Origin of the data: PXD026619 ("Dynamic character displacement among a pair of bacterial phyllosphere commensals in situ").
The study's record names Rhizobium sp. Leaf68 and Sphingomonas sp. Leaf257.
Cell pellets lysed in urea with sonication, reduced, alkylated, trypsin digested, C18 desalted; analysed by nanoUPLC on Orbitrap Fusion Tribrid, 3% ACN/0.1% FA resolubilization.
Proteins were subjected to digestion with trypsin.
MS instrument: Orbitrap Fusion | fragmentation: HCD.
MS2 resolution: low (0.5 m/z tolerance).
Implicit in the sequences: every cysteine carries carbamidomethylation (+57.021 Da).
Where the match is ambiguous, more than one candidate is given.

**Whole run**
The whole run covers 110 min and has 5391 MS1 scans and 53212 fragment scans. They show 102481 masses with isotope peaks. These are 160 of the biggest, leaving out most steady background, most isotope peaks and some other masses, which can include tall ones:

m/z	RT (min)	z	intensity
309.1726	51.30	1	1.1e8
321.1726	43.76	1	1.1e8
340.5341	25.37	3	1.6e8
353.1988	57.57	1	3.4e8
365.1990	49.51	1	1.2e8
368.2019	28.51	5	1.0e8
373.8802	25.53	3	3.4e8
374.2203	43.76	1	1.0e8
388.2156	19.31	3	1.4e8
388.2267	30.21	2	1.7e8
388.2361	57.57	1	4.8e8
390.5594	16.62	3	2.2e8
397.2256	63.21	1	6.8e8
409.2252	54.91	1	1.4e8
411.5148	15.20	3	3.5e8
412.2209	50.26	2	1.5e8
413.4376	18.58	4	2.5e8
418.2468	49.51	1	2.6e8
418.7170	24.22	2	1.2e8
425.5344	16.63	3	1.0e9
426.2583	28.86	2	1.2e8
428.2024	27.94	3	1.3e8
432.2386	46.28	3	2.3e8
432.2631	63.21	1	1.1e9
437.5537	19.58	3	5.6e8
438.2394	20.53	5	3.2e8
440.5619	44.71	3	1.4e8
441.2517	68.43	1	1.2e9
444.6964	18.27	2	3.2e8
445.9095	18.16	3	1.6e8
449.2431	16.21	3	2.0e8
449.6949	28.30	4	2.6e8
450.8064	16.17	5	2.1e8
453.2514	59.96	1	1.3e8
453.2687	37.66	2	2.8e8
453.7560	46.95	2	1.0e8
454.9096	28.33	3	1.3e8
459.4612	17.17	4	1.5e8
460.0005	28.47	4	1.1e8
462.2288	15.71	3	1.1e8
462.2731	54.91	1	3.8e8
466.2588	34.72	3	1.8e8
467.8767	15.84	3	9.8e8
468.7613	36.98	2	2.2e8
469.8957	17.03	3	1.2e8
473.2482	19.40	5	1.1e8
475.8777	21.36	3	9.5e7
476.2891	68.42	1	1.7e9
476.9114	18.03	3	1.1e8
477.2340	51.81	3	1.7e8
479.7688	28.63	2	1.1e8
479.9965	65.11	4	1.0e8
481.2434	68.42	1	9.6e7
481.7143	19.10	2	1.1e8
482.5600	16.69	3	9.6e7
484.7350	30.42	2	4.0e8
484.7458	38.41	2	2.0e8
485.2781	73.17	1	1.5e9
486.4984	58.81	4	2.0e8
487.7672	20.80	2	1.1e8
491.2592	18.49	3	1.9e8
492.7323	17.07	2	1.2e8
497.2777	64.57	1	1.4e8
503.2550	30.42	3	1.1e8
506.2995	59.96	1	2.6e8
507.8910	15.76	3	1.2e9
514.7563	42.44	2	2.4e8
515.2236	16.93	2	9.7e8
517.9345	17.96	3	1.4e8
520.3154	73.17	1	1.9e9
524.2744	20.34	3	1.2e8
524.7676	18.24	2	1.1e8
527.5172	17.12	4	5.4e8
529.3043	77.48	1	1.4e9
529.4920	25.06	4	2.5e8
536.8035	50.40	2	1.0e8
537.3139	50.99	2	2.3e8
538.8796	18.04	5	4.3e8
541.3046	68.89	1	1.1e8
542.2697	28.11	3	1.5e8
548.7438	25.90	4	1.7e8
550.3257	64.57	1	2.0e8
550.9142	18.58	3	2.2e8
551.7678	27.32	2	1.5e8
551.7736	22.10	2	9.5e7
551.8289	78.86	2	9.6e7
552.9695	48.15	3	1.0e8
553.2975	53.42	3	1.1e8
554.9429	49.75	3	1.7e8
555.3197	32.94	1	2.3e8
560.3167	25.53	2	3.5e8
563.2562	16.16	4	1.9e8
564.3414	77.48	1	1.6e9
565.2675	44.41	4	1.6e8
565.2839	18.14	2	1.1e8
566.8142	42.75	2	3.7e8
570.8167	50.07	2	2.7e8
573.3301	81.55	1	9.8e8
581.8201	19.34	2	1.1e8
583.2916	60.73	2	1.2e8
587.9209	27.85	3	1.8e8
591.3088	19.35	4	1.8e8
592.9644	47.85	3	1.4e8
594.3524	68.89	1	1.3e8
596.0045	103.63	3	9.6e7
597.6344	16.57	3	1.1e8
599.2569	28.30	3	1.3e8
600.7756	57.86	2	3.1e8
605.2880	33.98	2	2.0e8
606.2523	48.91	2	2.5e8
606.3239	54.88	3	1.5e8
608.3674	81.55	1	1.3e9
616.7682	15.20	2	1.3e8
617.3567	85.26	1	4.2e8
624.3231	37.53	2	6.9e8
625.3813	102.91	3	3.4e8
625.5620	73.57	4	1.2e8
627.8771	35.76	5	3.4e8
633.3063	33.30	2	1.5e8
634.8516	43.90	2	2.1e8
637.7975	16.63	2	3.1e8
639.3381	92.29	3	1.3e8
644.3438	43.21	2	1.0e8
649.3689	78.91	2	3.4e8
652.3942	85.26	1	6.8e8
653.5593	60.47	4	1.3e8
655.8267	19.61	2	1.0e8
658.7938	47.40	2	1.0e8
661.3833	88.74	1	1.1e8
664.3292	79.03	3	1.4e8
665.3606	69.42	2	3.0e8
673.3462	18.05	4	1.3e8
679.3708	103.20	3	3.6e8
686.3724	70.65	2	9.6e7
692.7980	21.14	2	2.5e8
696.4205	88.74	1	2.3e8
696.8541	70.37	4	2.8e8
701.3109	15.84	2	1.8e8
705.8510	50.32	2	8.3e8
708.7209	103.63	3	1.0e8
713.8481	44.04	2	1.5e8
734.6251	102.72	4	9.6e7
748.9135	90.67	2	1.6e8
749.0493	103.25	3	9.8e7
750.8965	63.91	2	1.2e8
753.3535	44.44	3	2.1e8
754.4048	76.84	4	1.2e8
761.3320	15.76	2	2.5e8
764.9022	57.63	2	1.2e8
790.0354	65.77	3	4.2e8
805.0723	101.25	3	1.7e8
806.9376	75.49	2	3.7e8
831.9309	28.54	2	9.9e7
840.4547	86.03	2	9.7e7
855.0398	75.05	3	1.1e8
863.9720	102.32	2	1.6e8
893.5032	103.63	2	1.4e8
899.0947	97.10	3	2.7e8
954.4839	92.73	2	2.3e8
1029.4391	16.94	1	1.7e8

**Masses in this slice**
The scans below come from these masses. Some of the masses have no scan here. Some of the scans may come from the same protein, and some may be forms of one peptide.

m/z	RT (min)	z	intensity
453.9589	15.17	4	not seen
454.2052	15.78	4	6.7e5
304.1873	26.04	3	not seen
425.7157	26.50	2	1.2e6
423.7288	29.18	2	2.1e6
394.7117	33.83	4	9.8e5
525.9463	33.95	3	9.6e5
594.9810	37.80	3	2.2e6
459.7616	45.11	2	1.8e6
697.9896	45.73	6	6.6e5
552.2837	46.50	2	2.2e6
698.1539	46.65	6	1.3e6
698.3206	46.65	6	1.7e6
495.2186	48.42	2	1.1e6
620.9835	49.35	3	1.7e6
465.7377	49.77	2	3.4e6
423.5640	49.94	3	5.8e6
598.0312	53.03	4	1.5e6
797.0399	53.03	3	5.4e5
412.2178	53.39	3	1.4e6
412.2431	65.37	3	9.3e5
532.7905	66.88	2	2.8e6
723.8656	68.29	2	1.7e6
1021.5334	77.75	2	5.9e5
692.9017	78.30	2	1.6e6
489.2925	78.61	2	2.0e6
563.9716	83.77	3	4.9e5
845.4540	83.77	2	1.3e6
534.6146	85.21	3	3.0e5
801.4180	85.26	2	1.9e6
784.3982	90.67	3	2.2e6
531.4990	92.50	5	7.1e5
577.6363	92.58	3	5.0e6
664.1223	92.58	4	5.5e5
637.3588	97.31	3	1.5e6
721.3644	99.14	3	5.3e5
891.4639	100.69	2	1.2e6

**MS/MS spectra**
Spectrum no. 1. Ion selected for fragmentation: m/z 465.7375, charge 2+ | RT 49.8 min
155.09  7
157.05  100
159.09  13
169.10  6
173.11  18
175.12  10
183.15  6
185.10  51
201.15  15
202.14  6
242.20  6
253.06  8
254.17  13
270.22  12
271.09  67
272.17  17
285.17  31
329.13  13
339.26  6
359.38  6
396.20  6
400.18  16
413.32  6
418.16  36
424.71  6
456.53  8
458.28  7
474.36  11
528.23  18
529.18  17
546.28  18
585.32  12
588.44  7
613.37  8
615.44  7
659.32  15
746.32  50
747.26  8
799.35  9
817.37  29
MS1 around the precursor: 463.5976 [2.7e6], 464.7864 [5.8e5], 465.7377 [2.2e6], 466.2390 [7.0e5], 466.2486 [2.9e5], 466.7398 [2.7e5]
Possible sequences:
  LASLQFHD 95%
Peak assignments: a2 = 157.05; b2 = 185.10; y2-H2O = 253.06; b3-H2O = 254.17; y2 = 271.09; b3 = 272.17; y3-H2O or y7-H2O++ = 400.18; y3 = 418.16; precursor-H2O++ = 456.53; y4-H2O = 528.23; y4 = 546.28; y5 = 659.32; y6 = 746.32; y6 13C = 747.26; y7-H2O = 799.35; y7 = 817.37

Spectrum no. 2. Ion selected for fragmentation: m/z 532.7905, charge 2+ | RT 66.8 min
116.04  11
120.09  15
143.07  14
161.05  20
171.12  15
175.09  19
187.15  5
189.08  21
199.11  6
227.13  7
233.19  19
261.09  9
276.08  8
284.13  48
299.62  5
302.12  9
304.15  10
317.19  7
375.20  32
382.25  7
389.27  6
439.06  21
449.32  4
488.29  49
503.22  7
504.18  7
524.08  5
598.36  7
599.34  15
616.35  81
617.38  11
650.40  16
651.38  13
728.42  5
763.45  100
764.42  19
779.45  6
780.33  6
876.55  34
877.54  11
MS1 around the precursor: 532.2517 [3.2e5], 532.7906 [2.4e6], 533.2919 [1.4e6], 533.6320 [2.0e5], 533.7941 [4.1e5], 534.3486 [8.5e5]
Possible sequences:
  STLFQLAER 99%
Peak assignments: imm(F) = 120.09; a2 = 161.05; b2-H2O = 171.12; y1 = 175.09; b2 = 189.08; b3-H2O = 284.13; b3 = 302.12; y2 = 304.15; y3 = 375.20; y6++ = 382.25; y7++ = 439.06; b4 = 449.32; y4 = 488.29; y5-H2O = 598.36; y5-NH3 = 599.34; y5 = 616.35; y5 13C = 617.38; y6 = 763.45; y6 13C = 764.42; y7 = 876.55; y7 13C = 877.54

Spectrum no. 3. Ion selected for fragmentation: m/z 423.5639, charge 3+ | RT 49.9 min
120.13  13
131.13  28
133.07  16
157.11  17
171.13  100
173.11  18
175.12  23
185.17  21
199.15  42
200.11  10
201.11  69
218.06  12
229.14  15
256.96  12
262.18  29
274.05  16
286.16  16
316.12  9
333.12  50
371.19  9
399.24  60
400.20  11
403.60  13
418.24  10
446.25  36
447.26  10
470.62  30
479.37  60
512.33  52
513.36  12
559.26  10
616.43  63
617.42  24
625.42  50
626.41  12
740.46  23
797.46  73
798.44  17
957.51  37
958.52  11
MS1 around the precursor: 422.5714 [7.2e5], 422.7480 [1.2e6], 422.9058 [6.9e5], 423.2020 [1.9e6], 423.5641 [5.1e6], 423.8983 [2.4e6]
Possible sequences:
  VVICGDILHSR 70%
  VVICGDLLHSR 30%
Peak assignments (top candidate): y1-H2O = 157.11; a2 = 171.13; y1 = 175.12; b2 = 199.15; y2 = 262.18; y6++ = 371.19; y3 = 399.24; y3 13C = 400.20; y8++ = 479.37; y4 = 512.33; y4 13C = 513.36; y5 = 625.42; y5 13C = 626.41; y6 = 740.46; y7 = 797.46; y7 13C = 798.44; y8 = 957.51; y8 13C = 958.52

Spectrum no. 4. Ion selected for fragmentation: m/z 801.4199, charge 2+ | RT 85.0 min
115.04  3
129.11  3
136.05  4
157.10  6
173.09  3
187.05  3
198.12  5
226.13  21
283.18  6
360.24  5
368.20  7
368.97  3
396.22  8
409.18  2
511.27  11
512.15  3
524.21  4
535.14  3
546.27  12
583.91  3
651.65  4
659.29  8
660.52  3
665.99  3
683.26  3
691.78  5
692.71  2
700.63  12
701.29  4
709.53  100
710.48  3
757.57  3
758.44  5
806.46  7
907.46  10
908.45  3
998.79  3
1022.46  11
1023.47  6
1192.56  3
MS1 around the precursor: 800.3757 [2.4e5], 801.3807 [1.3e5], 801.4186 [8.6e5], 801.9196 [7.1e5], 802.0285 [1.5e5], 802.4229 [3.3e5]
Possible sequences:
  ALPQGLDTFLGEGGAR 99%
Peak assignments: y4 = 360.24; y6 = 546.27; y7 = 659.29; y14-H2O++ = 700.63; y14++ = 709.53; y8 = 806.46; y9 = 907.46; y9 13C = 908.45; y10 = 1022.46; y10 13C = 1023.47; y12 = 1192.56

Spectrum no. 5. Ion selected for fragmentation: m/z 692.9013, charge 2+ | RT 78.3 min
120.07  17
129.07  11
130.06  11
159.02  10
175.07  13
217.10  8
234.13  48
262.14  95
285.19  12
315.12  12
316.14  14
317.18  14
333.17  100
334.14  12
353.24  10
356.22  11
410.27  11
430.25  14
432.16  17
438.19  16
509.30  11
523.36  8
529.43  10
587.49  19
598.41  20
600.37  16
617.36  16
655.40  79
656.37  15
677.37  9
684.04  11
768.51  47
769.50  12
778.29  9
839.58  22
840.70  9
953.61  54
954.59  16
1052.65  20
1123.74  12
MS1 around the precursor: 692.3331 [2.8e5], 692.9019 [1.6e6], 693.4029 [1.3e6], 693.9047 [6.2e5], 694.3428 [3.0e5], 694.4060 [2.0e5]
Possible sequences:
  NFAVNAIGPALVAK 99%
Peak assignments: imm(F) = 120.07; y1-H2O = 129.07; y1-NH3 = 130.06; a2 = 234.13; b2 = 262.14; b3-H2O = 315.12; b3-NH3 = 316.14; y3 = 317.18; b3 = 333.17; y4 = 430.25; b4 = 432.16; y6 = 598.41; b6-NH3 = 600.37; b6 = 617.36; y7 = 655.40; y7 13C = 656.37; precursor-H2O++ = 684.04; y8 = 768.51; y8 13C = 769.50; y9 = 839.58; y9 13C = 840.70; y10 = 953.61; y10 13C = 954.59; y11 = 1052.65; y12 = 1123.74

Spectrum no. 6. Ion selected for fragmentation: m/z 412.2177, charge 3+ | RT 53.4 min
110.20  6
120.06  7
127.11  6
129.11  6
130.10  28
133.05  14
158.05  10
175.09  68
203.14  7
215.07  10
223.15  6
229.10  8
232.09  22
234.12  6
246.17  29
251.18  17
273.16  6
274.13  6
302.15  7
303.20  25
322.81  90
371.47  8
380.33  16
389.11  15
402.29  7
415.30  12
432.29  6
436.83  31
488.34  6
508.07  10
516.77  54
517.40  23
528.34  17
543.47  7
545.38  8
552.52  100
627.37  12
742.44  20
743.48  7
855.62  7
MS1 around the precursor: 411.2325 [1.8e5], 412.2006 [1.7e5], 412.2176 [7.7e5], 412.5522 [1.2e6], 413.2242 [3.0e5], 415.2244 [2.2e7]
Possible sequences:
  MACLDVLTRR 99%
Peak assignments: y1-NH3 = 158.05; y1 = 175.09; b2 = 203.14; y4++ = 273.16; y5++ = 322.81; y6-H2O++ = 371.47; y6++ = 380.33; b7++ = 402.29; y3-NH3 = 415.30; y3 = 432.29; y7++ = 436.83; y8-H2O++ = 508.07; y8++ = 516.77; y4-NH3 = 528.34; y9-H2O++ = 543.47; y4 = 545.38; y9++ = 552.52; y5-NH3 = 627.37; y6-NH3 = 742.44; y6-NH3 13C = 743.48; y7-NH3 = 855.62

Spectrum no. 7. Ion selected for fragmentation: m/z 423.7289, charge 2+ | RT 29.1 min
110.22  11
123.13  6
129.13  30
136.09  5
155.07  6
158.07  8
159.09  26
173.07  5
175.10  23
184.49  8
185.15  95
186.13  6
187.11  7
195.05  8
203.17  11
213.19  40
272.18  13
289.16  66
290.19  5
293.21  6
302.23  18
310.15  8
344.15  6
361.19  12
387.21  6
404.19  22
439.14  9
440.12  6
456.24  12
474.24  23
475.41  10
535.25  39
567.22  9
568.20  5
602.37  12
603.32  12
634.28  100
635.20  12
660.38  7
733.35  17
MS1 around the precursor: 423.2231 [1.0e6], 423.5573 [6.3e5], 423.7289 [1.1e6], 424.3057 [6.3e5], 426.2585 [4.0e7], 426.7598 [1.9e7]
Possible sequences:
  IVVMDGGR 99%
Peak assignments: y1-NH3 = 158.07; y1 = 175.10; a2 = 185.15; b2-H2O = 195.05; b2 = 213.19; y3-NH3 = 272.18; y3 = 289.16; y4-NH3 = 387.21; y4 = 404.19; y5 = 535.25; y6 = 634.28; y6 13C = 635.20; y7 = 733.35

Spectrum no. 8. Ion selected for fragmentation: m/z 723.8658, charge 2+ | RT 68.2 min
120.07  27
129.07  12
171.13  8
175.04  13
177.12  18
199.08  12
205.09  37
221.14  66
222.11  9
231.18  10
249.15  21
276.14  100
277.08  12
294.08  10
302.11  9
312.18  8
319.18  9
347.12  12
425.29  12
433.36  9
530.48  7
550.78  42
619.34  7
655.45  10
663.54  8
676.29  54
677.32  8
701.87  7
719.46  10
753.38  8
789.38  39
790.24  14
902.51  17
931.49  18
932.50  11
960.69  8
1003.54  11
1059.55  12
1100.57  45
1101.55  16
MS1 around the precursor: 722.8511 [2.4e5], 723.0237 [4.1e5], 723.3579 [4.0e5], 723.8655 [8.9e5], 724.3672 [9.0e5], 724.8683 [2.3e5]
Possible sequences:
  GFAAPTILGADEER 99%
Peak assignments: imm(F) = 120.07; y1 = 175.04; a2 = 177.12; b2 = 205.09; b3 = 276.14; a4 = 319.18; b4 = 347.12; y3 = 433.36; y10++ = 550.78; y5 = 619.34; y6 = 676.29; y6 13C = 677.32; b8-H2O = 753.38; y7 = 789.38; y7 13C = 790.24; y8 = 902.51; y9 = 1003.54; y10 = 1100.57; y10 13C = 1101.55

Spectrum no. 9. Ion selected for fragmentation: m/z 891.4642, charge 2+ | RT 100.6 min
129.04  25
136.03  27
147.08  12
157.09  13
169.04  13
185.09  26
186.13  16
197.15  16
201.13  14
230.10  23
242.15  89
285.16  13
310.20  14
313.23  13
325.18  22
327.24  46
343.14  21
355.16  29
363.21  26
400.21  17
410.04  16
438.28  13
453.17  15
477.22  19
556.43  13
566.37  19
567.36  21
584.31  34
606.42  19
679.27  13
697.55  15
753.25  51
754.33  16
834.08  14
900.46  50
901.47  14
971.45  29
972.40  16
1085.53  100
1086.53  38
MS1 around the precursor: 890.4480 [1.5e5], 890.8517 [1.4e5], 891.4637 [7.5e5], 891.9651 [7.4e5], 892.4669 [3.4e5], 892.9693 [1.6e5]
Possible sequences:
  LAGLTQINAFFENSTR 99%
Peak assignments: a2 or y1-H2O = 157.09; b2 = 185.09; b3 = 242.15; a4 = 327.24; b4 = 355.16; y3 = 363.21; b5-H2O = 438.28; y4 = 477.22; a6 = 556.43; b6-H2O = 566.37; b6-NH3 = 567.36; b6 = 584.31; y5 = 606.42; b7 = 697.55; y6 = 753.25; y6 13C = 754.33; y7 = 900.46; y7 13C = 901.47; y8 = 971.45; y8 13C = 972.40; y9 = 1085.53; y9 13C = 1086.53

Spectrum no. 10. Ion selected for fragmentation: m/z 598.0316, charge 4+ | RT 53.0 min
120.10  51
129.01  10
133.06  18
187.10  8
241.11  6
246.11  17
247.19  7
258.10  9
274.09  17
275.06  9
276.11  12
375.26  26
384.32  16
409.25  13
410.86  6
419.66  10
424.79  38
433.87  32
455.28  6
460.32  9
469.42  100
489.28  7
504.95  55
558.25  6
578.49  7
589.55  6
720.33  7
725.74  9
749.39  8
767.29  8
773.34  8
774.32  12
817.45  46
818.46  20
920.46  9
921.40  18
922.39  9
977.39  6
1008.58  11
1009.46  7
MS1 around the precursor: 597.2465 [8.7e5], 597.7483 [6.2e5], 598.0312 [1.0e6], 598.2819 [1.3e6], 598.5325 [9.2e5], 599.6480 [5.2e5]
Possible sequences:
  RGHDSLTVAAFQECPNCGELK 90%
Peak assignments: imm(F) = 120.10; y1-H2O or a1 = 129.01; b7++ = 384.32; y7++ = 409.25; b8++ = 433.87; b9++ = 469.42; y8++ = 489.28; b10++ = 504.95; b11++ = 578.49; y6 = 720.33; b7-H2O = 749.39; b7 = 767.29; y7 = 817.45; y7 13C = 818.46; b9-NH3 = 920.46; y8 = 977.39; b10 = 1008.58; b10 13C = 1009.46

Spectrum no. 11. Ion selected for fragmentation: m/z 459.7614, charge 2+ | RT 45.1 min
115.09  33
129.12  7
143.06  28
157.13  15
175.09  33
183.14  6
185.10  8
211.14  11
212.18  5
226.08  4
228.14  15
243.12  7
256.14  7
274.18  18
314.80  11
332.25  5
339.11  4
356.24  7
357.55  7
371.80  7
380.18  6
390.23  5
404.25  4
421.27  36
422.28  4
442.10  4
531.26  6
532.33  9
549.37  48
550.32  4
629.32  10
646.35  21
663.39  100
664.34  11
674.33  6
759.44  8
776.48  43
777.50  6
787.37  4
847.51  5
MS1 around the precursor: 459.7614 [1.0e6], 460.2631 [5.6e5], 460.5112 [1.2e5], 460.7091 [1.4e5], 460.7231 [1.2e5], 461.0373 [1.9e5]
Possible sequences:
  AALNQFVR 99%
Peak assignments: a2 = 115.09; b2 = 143.06; y1-H2O = 157.13; y1 = 175.09; a3 = 228.14; y2 = 274.18; y5++ = 332.25; y3-NH3 = 404.25; y3 = 421.27; y3 13C = 422.28; y4-H2O = 531.26; y4-NH3 = 532.33; y4 = 549.37; y4 13C = 550.32; y5-NH3 = 646.35; y5 = 663.39; y5 13C = 664.34; y6-NH3 = 759.44; y6 = 776.48; y6 13C = 777.50; y7 = 847.51

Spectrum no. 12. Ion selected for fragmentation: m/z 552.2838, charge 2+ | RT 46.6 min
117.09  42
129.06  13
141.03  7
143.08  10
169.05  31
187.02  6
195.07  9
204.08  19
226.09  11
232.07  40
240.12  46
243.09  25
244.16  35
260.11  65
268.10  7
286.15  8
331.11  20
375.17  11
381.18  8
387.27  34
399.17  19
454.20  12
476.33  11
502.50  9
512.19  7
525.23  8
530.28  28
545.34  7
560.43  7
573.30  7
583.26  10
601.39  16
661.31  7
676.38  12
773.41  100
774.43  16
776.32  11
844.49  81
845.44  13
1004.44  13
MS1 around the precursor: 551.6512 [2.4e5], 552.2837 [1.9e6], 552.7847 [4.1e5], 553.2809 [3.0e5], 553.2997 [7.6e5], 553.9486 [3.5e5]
Possible sequences:
  VCAPSTLMPK 99%
Peak assignments: y1-H2O = 129.06; y2-H2O = 226.09; a2 = 232.07; b2-NH3 = 243.09; y2 = 244.16; b2 = 260.11; y5-H2O++ = 286.15; b3 = 331.11; y3 = 375.17; y7++ = 387.27; y6 = 676.38; y7 = 773.41; y7 13C = 774.43; y8 = 844.49; y8 13C = 845.44; y9 = 1004.44

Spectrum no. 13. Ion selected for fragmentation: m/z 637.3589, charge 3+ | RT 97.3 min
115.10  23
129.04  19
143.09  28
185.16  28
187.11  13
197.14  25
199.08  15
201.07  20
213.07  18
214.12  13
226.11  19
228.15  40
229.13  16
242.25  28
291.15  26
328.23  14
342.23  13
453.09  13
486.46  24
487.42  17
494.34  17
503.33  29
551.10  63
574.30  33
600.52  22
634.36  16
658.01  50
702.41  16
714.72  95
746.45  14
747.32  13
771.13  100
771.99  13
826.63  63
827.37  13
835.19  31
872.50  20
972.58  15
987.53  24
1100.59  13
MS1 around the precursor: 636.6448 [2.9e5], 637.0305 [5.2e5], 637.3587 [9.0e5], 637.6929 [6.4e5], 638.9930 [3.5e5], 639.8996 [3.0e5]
Possible sequences:
  AAVQLLDVIDGLKAPDSGK 99%
Peak assignments: a2 = 115.10; y1-H2O = 129.04; b2 = 143.09; y2-NH3 = 187.11; b3 = 242.25; y3 = 291.15; a4 = 342.23; y10++ = 494.34; y5 = 503.33; y11++ = 551.10; y6 = 574.30; y12++ = 600.52; y13++ = 658.01; y7 = 702.41; y14++ = 714.72; y15++ = 771.13; y16++ = 835.19; y9 = 872.50; y10 = 987.53; y11 = 1100.59

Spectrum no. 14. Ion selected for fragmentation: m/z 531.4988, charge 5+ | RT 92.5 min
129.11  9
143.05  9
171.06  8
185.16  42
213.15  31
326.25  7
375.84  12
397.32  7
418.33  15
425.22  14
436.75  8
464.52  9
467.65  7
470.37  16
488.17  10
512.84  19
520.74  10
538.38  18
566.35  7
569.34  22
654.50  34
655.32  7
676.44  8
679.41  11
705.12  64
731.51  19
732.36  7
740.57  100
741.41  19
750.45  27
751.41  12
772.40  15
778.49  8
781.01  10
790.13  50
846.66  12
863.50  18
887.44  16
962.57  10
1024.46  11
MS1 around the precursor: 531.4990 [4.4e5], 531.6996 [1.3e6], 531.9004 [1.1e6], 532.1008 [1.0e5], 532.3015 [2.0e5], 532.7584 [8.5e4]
Possible sequences:
  IAKGPAPDLVIVATGLLHDGERGPEK 99%
Peak assignments: y1-H2O = 129.11; b2 = 185.16; b8++ = 375.84; y13+++ = 470.37; y9++ = 512.84; b6 = 538.38; y5-NH3 or y10++ = 569.34; y12++ = 654.50; y13++ = 705.12; y14-H2O++ = 731.51; y14++ = 740.57; b8 = 750.45; b8 13C = 751.41; y7 = 772.40; y15-H2O++ or y23+++ = 781.01; y15++ = 790.13; y16++ = 846.66; b9 = 863.50; y8 = 887.44; b10 = 962.57; y9 = 1024.46

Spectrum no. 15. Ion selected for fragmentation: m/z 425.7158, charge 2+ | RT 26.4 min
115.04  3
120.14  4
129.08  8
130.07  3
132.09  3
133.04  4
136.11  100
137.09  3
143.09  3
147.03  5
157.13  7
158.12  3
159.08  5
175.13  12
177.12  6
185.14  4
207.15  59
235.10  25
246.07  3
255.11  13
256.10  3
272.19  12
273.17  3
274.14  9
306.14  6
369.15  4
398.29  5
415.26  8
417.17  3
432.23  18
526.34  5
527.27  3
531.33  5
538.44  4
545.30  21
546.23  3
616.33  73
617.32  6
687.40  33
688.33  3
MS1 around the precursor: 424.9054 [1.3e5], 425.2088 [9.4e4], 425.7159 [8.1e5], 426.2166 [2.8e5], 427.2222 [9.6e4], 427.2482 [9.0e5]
Possible sequences:
  YAALCPR 99%
Peak assignments: y1-H2O = 157.13; y1 = 175.13; a2 = 207.15; b2 = 235.10; y2-NH3 = 255.11; y2 = 272.19; b3 = 306.14; y3-NH3 = 415.26; y3 = 432.23; y4 = 545.30; y4 13C = 546.23; y5 = 616.33; y5 13C = 617.32; y6 = 687.40; y6 13C = 688.33

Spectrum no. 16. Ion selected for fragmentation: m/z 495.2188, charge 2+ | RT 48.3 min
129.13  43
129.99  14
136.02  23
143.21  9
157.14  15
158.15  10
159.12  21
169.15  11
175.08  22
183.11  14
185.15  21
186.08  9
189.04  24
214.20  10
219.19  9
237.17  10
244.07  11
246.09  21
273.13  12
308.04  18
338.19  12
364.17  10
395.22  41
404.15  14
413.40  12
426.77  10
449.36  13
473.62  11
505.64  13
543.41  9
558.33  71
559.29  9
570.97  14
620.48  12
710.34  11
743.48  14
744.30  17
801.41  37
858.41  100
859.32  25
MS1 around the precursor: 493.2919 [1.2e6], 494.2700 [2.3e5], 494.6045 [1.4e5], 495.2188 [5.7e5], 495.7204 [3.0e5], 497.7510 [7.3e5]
Possible sequences:
  MGGWYGYR 99%
Peak assignments: imm(Y) = 136.02; y1-H2O = 157.14; imm(W) = 159.12; y1 = 175.08; b2 = 189.04; b3 = 246.09; y2 = 338.19; y3 = 395.22; a4 = 404.15; y4 = 558.33; y4 13C = 559.29; y5 = 744.30; y6 = 801.41; y7 = 858.41; y7 13C = 859.32

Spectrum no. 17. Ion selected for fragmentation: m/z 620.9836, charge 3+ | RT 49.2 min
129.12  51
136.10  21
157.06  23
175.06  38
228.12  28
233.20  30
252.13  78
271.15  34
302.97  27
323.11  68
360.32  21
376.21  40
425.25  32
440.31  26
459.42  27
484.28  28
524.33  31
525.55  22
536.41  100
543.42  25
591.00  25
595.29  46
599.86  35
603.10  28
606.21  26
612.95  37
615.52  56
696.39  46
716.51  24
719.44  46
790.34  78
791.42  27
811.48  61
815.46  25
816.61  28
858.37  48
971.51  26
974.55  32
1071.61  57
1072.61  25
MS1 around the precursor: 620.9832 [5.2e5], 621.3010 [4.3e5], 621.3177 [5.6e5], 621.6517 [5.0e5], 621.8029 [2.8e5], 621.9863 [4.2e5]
Possible sequences:
  NHAPEGLAPYDTAVLHR 99%
Peak assignments: imm(Y) = 136.10; y1-H2O = 157.06; y1 = 175.06; b2 = 252.13; b3 = 323.11; b7++ = 360.32; y3 = 425.25; y4 = 524.33; y9++ = 536.41; y5 = 595.29; b6 = 606.21; y6 = 696.39; b8 = 790.34; b8 13C = 791.42; y7 = 811.48; y8 = 974.55; y9 = 1071.61; y9 13C = 1072.61

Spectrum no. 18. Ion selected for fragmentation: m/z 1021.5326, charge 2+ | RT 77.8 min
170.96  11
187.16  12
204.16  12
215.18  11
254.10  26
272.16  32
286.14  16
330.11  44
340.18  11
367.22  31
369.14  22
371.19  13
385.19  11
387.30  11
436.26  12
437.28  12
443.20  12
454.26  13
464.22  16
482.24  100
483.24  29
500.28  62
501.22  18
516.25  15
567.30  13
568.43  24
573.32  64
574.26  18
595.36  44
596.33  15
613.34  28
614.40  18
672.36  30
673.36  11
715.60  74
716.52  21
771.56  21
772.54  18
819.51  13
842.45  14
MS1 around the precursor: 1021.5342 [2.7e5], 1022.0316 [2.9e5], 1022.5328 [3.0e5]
Possible sequences:
  GLTLDIPAGTTCAVVGPSGAGK 99%
Peak assignments: b2 = 170.96; y2 = 204.16; b3-H2O = 254.10; b3 = 272.16; b4-H2O = 367.22; b4 = 385.19; b5-H2O = 482.24; b5-H2O 13C = 483.24; b5 = 500.28; b5 13C = 501.22; y6 = 516.25; y7 = 573.32; y7 13C = 574.26; b6-H2O = 595.36; b6-H2O 13C = 596.33; b6 = 613.34; y8 = 672.36; y8 13C = 673.36; y16++ = 715.60; y9 = 771.56; y10 = 842.45

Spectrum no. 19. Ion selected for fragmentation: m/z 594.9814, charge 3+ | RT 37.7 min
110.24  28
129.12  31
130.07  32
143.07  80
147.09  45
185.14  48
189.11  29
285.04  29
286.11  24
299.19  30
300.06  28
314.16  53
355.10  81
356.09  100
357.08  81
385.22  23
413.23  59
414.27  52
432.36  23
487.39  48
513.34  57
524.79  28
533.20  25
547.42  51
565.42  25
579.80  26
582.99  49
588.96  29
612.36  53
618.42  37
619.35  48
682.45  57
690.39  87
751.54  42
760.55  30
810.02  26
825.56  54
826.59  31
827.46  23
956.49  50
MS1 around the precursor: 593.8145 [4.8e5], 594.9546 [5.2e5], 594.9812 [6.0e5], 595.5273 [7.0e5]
Possible sequences:
  RLGADVVNMHAAQSSVK 99%
Peak assignments: imm(H) = 110.24; a1 or y1-H2O = 129.12; y1 = 147.09; a3 = 299.19; b8++ = 413.23; b5 or b15+++ = 513.34; b10++ = 547.42; b11++ = 582.99; precursor-H2O+++ = 588.96; b6 = 612.36; b12++ = 618.42; y6 = 619.35; b13++ = 682.45; y7 = 690.39; b15-H2O++ = 760.55; b16-H2O++ = 810.02; b8 = 825.56; b8 13C = 826.59; b9 = 956.49

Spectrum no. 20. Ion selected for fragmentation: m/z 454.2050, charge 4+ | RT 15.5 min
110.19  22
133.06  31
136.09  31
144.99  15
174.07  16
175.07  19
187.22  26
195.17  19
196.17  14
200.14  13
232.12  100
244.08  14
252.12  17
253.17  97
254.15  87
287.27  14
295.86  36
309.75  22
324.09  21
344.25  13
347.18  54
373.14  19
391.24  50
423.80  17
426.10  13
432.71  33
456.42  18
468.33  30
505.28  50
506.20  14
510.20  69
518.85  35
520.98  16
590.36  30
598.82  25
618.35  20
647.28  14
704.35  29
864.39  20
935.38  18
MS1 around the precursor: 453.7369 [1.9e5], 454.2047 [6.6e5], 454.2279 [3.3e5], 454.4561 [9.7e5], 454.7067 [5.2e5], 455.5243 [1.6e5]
Possible sequences:
  RPHNLCTACGHYN(deam)GR 99%
Peak assignments: imm(H) = 110.19; imm(Y) = 136.09; y3++ = 174.07; y1 = 175.07; y2 = 232.12; b4++ = 253.17; b5++ = 309.75; y5++ = 324.09; y3 = 347.18; b3-H2O = 373.14; b3 = 391.24; y7++ = 432.71; y8++ = 468.33; b4 = 505.28; b4 13C = 506.20; y4 = 510.20; y9++ = 518.85; y13+++ = 520.98; a5 or y10-NH3++ = 590.36; y10++ = 598.82; b5 = 618.35; y5 = 647.28; y6 = 704.35; y7 = 864.39; y8 = 935.38

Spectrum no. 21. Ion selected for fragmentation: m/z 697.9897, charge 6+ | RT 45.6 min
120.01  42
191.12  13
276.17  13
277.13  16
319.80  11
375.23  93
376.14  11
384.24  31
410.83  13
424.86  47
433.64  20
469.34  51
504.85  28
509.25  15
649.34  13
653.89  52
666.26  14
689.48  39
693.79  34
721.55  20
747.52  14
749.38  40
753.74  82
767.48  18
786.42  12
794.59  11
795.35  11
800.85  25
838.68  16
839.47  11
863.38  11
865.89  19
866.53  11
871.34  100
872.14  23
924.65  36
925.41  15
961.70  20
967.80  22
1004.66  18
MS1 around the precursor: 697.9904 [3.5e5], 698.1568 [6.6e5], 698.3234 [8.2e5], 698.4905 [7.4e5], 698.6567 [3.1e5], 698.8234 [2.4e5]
Relative to scan 10, the neutral mass is about 1793.80 Da heavier. Shared peaks include scan 10's b7, b7++, b8++, b9++ and b10++.
Possible sequences:
  RGHDSLTVAAFQECPNCGELKRPHNLCTACGHYNGR 90%
Peak assignments: imm(F) = 120.01; b5++ = 277.13; b7++ = 384.24; b8++ = 433.64; b9++ = 469.34; b10++ = 504.85; y4 = 509.25; b6-NH3 = 649.34; b6 = 666.26; y19+++ = 747.52; b7-H2O = 749.38; b7 = 767.48; y20+++ = 800.85; y7 = 863.38; b8 = 866.53; y22+++ = 871.34; y23+++ = 924.65; y24+++ = 967.80

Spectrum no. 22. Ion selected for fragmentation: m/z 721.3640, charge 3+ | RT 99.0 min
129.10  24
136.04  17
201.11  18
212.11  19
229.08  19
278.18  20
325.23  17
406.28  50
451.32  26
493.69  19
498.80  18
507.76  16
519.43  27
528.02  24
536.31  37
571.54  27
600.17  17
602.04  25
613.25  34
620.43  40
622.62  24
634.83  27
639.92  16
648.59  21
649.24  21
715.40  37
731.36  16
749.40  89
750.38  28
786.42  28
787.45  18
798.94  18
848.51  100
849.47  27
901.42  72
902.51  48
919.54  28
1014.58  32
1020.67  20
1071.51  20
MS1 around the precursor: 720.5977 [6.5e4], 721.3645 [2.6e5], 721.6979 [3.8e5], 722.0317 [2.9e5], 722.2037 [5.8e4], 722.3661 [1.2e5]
Possible sequences:
  DSQDRLADIGATAVETLGAMK 99%
Peak assignments: y1-H2O = 129.10; y2 = 278.18; y4 = 406.28; b8++ = 451.32; b9++ = 507.76; y5 = 519.43; b10++ = 536.31; b12-H2O++ = 613.25; y6 = 620.43; b12++ or y13-H2O++ = 622.62; b6 = 715.40; y7-H2O = 731.36; y7 = 749.40; y7 13C = 750.38; b7 = 786.42; b7 13C = 787.45; y8 = 848.51; y8 13C = 849.47; b8 = 901.42; b8 13C = 902.51; y9 = 919.54; b9 = 1014.58; y10 = 1020.67; b10 = 1071.51

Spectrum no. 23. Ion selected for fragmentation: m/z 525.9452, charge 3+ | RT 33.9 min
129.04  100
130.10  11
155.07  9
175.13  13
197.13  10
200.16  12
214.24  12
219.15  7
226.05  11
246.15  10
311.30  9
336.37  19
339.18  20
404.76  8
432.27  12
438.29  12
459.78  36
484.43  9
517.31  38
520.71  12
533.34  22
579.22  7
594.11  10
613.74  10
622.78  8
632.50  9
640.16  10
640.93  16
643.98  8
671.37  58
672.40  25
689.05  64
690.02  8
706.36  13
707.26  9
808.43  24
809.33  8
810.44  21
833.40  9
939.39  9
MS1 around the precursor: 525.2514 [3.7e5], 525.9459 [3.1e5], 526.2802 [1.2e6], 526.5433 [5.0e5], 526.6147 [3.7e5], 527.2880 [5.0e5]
Possible sequences:
  AKPGALVMHPGPMNR 99%
Peak assignments: y1 = 175.13; b2 = 200.16; y7++ = 404.76; y13+++ = 459.78; y4 = 517.31; b12++ = 579.22; y12++ = 640.16; y6 = 671.37; y6 13C = 672.40; y13++ = 689.05; y7 = 808.43; y7 13C = 809.33; y8 = 939.39

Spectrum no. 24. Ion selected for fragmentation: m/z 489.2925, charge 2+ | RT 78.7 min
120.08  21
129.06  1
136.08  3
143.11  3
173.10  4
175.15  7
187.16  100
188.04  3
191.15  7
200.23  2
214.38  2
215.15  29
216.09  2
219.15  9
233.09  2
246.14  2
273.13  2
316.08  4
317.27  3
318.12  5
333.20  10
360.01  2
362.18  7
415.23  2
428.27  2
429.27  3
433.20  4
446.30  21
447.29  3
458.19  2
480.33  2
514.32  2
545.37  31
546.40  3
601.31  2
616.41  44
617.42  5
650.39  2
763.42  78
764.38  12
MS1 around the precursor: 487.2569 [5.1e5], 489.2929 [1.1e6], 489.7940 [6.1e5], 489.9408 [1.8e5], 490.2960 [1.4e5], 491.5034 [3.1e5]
Possible sequences:
  TLFAVLSAR 99%
Peak assignments: imm(F) = 120.08; y1 = 175.15; a2 = 187.16; b2 = 215.15; y2 = 246.14; y3-NH3 = 316.08; y3 = 333.20; b3 = 362.18; b4-H2O = 415.23; y4-H2O = 428.27; y4-NH3 = 429.27; b4 = 433.20; y4 = 446.30; y4 13C = 447.29; b5-H2O = 514.32; y5 = 545.37; y5 13C = 546.40; y6 = 616.41; y7 = 763.42; y7 13C = 764.38

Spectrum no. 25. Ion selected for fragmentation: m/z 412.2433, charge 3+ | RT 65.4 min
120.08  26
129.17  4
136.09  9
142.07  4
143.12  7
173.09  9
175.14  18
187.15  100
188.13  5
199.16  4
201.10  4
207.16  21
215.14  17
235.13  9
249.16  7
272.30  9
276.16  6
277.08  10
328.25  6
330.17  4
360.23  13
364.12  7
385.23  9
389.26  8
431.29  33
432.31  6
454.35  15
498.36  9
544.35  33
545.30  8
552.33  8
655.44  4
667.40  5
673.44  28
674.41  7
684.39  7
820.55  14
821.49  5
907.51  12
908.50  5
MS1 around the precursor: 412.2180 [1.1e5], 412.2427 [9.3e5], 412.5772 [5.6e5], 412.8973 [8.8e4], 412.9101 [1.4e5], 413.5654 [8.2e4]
Possible sequences:
  TLLSFEIAGKR 99%
Peak assignments: imm(F) = 120.08; y1 = 175.14; a2 = 187.15; b2 = 215.14; b3 = 328.25; y3 = 360.23; y4 = 431.29; y4 13C = 432.31; y8++ = 454.35; y5 = 544.35; y5 13C = 545.30; y6-H2O = 655.44; y6 = 673.44; y6 13C = 674.41; y7 = 820.55; y7 13C = 821.49; y8 = 907.51; y8 13C = 908.50

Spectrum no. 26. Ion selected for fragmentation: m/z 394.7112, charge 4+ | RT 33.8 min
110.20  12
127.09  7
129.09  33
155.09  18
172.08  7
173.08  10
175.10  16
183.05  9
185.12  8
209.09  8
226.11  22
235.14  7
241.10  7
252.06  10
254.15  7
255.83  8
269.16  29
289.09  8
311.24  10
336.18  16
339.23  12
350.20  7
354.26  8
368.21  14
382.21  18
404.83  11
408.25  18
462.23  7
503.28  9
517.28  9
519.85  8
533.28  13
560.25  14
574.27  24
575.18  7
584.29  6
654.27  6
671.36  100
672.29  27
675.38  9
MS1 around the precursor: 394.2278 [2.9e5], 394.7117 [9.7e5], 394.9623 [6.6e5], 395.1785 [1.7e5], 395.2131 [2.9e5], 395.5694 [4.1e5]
The same neutral mass as scan 23, in a different charge state and at about the same time. Shared peaks include scan 23's y1, y4, y6 and y7++.
Possible sequences:
  AKPGALVMHPGPMNR 99%
Peak assignments: imm(H) = 110.20; a2 = 172.08; y1 = 175.10; b2-NH3 = 183.05; a3 = 269.16; y2 = 289.09; b4-H2O or y6++ = 336.18; b4 = 354.26; y7++ = 404.83; b5-NH3 or y11+++ = 408.25; y4 = 517.28; y9++ = 519.85; y5 = 574.27; y5 13C = 575.18; y6-NH3 = 654.27; y6 = 671.36; y6 13C = 672.29

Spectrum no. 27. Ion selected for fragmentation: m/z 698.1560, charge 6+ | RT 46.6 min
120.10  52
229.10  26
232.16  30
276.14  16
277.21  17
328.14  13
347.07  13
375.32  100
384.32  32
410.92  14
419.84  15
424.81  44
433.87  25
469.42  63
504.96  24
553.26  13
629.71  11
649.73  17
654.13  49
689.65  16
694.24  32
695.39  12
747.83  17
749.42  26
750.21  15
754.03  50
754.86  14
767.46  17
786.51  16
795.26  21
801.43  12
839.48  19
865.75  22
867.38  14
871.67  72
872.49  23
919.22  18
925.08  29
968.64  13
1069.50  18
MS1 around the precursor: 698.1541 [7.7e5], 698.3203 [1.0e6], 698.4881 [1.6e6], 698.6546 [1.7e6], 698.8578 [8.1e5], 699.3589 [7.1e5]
Possible sequences:
  RGHDSLTVAAFQECPNCGELKRPHNLCTACGHYN(deam)GR 45%
  RGHDSLTVAAFQECPNCGELKRPHNLCTACGHYNGR picked at isotope +1 40%
  another sequence or form 15%
Peak assignments (top candidate): imm(F) = 120.10; y2 = 232.16; b5++ = 277.21; y3 = 347.07; b7++ = 384.32; b8++ = 433.87; b9++ = 469.42; b10++ = 504.96; b5 = 553.26; y19+++ = 747.83; b7-H2O = 749.42; b7 = 767.46; y22+++ = 871.67; y23+++ = 925.08

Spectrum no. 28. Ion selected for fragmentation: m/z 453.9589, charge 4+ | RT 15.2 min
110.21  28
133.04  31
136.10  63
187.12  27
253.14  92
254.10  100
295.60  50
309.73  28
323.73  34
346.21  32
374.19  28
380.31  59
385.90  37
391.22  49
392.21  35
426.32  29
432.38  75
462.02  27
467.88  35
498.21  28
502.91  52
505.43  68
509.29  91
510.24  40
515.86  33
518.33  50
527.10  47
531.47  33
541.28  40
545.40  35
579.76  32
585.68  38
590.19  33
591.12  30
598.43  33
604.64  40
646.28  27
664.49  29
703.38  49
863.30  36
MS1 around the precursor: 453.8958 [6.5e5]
Compared with scan 20, the neutral mass is about 0.98 Da lighter. Recurring here: scan 20's b3, b4, b4++, b5++, y7++, y8++ and y10++.
Possible sequences:
  RPHNLCTACGHYNGR 99%
Peak assignments: imm(H) = 110.21; imm(Y) = 136.10; b3-H2O++ = 187.12; b4++ = 253.14; b2 = 254.10; b5++ = 309.73; y3 = 346.21; b3-NH3 = 374.19; b3 = 391.22; y7++ = 432.38; y8++ = 467.88; b4 = 505.43; y4 = 509.29; y4 13C = 510.24; y9++ = 518.33; y10++ = 598.43; y5 = 646.28; y6 = 703.38; y7 = 863.30

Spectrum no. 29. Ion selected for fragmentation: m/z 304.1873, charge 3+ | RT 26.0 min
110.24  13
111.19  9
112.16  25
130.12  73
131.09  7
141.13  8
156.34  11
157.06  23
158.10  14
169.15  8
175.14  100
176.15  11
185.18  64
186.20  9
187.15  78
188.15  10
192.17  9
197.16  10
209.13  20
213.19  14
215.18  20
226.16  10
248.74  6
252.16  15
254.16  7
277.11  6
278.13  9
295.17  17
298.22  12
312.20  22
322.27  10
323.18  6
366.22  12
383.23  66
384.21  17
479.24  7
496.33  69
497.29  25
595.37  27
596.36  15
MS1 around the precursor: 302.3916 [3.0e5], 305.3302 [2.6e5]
Possible sequences:
  TTLVIAHR 98%
Peak assignments: y1 = 175.14; b2-H2O = 185.18; y3++ = 192.17; y4++ = 248.74; y2-NH3 = 295.17; y2 = 312.20; y3-NH3 = 366.22; y3 = 383.23; y3 13C = 384.21; y4-NH3 = 479.24; y4 = 496.33; y4 13C = 497.29; y5 = 595.37

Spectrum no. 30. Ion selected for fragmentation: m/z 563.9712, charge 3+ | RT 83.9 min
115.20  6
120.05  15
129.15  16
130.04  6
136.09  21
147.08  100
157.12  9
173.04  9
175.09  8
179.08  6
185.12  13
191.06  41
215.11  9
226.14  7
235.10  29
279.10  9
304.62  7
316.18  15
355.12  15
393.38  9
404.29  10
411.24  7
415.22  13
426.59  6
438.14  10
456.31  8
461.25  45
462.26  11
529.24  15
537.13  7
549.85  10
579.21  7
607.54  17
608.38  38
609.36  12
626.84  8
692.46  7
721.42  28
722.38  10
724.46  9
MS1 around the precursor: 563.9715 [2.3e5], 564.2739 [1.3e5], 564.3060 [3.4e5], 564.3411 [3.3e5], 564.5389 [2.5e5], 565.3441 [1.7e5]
Possible sequences:
  IAMVPQETVIFGASAR 99%
Peak assignments: imm(F) = 120.05; a2 or y1-H2O = 157.12; y1 = 175.09; b2 = 185.12; y6++ = 304.62; b3 = 316.18; y4 = 404.29; b4 = 415.22; y5 = 461.25; y5 13C = 462.26; y6 = 608.38; y6 13C = 609.36; y7 = 721.42; y7 13C = 722.38

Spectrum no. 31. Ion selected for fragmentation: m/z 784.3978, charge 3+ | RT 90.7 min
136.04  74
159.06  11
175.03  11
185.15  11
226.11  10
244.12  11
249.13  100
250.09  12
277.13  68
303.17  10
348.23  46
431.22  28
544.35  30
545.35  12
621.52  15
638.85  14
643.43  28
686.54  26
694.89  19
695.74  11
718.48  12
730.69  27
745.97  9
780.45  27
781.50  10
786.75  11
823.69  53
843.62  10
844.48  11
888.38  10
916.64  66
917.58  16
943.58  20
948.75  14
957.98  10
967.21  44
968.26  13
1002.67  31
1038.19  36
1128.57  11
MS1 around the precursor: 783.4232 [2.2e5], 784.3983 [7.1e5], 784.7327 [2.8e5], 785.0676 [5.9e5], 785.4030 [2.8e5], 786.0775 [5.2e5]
Possible sequences:
  YLAATGEGD(me)AFLNAYHVLGAQR 80%
  YLAATGE(me)GDAFLNAYHVLGAQR 5%
Peak assignments (top candidate): imm(Y) = 136.04; y1 = 175.03; a2 = 249.13; b2 = 277.13; y2 = 303.17; b3 = 348.23; y4 = 431.22; y5 = 544.35; y5 13C = 545.35; y11++ = 621.52; y6 = 643.43; y12++ = 694.89; y13++ = 730.69; y7 = 780.45; y7 13C = 781.50; y15++ = 823.69; y16++ = 888.38; y17++ = 916.64; y8 = 943.58; y18-H2O++ = 957.98; y18++ = 967.21; y19++ = 1002.67; y20++ = 1038.19; y10 = 1128.57

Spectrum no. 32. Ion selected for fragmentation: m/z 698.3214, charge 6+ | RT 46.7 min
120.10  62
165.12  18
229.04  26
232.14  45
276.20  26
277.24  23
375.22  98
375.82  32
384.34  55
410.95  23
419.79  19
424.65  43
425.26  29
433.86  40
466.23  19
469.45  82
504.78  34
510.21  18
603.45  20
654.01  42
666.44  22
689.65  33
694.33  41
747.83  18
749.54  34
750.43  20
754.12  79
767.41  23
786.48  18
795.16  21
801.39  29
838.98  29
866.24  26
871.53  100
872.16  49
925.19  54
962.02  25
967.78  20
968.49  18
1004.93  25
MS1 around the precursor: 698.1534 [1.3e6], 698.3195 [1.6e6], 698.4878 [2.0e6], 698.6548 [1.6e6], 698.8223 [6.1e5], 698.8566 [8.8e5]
Possible sequences:
  RGHDSLTVAAFQECPNCGELKRPHNLCTACGHYN(deam)GR picked at isotope +1 90%
Peak assignments: imm(F) = 120.10; y2 = 232.14; b7++ = 384.34; b8++ = 433.86; b4 = 466.23; b9++ = 469.45; b10++ = 504.78; y4 = 510.21; b6 = 666.44; y19+++ = 747.83; b7 = 767.41; y20+++ = 801.39; y22+++ = 871.53; y24+++ = 967.78

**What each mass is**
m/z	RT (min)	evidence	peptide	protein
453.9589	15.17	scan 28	RPHNLCTACGHYNGR	rpmF
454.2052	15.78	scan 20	RPHNLCTACGHYN(deam)GR	rpmF
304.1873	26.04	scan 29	TTLVIAHR	ABC transporter transmembrane domain-containing protein (A0ABU5LTU9)
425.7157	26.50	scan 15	YAALCPR	Aminoglycoside phosphotransferase (A0A147J2S5)
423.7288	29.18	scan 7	IVVMDGGR	ABC transporter transmembrane domain-containing protein (A0ABU5LTU9)
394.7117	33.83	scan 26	AKPGALVMHPGPMNR	pyrB
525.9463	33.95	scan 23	AKPGALVMHPGPMNR	pyrB
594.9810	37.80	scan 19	RLGADVVNMHAAQSSVK	pyrB
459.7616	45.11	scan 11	AALNQFVR	SDR family NAD(P)-dependent oxidoreductase (A0ABU5LQQ8)
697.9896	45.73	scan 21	RGHDSLTVAAFQECPNCGELKRPHNLCTACGHYNGR	rpmF
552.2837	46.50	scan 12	VCAPSTLMPK	pyrB
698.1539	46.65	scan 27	RGHDSLTVAAFQECPNCGELKRPHNLCTACGHYN(deam)GR (uncertain)	rpmF
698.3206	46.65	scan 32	RGHDSLTVAAFQECPNCGELKRPHNLCTACGHYN(deam)GR picked at isotope +1	rpmF
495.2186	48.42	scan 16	MGGWYGYR	SDR family NAD(P)-dependent oxidoreductase (A0ABU5LQQ8)
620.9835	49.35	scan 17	NHAPEGLAPYDTAVLHR	Aminoglycoside phosphotransferase (A0A147J2S5)
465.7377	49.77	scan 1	LASLQFHD	ABC transporter transmembrane domain-containing protein (A0ABU5LTU9)
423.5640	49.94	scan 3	VVICGDILHSR (I or L uncertain)	pyrB
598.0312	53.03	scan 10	RGHDSLTVAAFQECPNCGELK	rpmF
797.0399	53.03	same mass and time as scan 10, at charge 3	RGHDSLTVAAFQECPNCGELK	rpmF
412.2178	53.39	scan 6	MACLDVLTRR	pyrB
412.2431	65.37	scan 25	TLLSFEIAGKR	pyrB
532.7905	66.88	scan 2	STLFQLAER	ABC transporter transmembrane domain-containing protein (A0ABU5LTU9)
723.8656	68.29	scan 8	GFAAPTILGADEER	a variant or close relative of Aminoglycoside phosphotransferase (A0A147J2S5)
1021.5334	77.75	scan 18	GLTLDIPAGTTCAVVGPSGAGK	a variant or close relative of ABC transporter transmembrane domain-containing protein (A0ABU5LTU9)
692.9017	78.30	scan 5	NFAVNAIGPALVAK	SDR family NAD(P)-dependent oxidoreductase (A0ABU5LQQ8)
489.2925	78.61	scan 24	TLFAVLSAR	SDR family NAD(P)-dependent oxidoreductase (A0ABU5LQQ8)
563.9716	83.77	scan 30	IAMVPQETVIFGASAR	ABC transporter transmembrane domain-containing protein (A0ABU5LTU9)
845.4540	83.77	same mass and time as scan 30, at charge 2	IAMVPQETVIFGASAR	ABC transporter transmembrane domain-containing protein (A0ABU5LTU9)
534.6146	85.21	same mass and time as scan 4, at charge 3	ALPQGLDTFLGEGGAR	ABC transporter transmembrane domain-containing protein (A0ABU5LTU9)
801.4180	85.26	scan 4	ALPQGLDTFLGEGGAR	ABC transporter transmembrane domain-containing protein (A0ABU5LTU9)
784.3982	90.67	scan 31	YLAATGEGD(me)AFLNAYHVLGAQR (site uncertain)	Aminoglycoside phosphotransferase (A0A147J2S5)
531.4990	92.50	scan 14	IAKGPAPDLVIVATGLLHDGERGPEK	a variant or close relative of SDR family NAD(P)-dependent oxidoreductase (A0ABU5LQQ8)
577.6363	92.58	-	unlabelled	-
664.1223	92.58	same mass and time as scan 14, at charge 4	IAKGPAPDLVIVATGLLHDGERGPEK	a variant or close relative of SDR family NAD(P)-dependent oxidoreductase (A0ABU5LQQ8)
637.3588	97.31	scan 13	AAVQLLDVIDGLKAPDSGK	SDR family NAD(P)-dependent oxidoreductase (A0ABU5LQQ8)
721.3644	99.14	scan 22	DSQDRLADIGATAVETLGAMK	ABC transporter transmembrane domain-containing protein (A0ABU5LTU9)
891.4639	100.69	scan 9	LAGLTQINAFFENSTR	pyrB

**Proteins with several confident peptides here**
- Scans 1, 2, 4, 7, 18, 22, 29 and 30: 8 peptides of ABC transporter transmembrane domain-containing protein (N4G62_15170, A0ABU5LTU9, Sphingomonas sanguinis) or of its close relatives.
- Scans 3, 6, 9, 12, 19, 23, 25 and 26: 7 peptides of Aspartate carbamoyltransferase (pyrB, A0A147IQQ7, Sphingomonas sanguinis). These scans cover residues 57-99, 173-183, 201-210, 268-282 and 310-319 of its 327 residues.
- Scans 5, 11, 13, 14, 16 and 24: 6 peptides of SDR family NAD(P)-dependent oxidoreductase (N4G62_09400, A0ABU5LQQ8, Sphingomonas sanguinis) or of its close relatives.
- Scans 8, 15, 17 and 31: 4 peptides of Aminoglycoside phosphotransferase (SB4_03110, A0A147J2S5, Sphingomonas sanguinis) or of its close relatives.
- Scans 10, 20, 21, 27, 28 and 32: 3 peptides of Large ribosomal subunit protein bL32 (rpmF, A0A147J1U7, Sphingomonas sanguinis). These scans cover residues 17-52 of its 59 residues.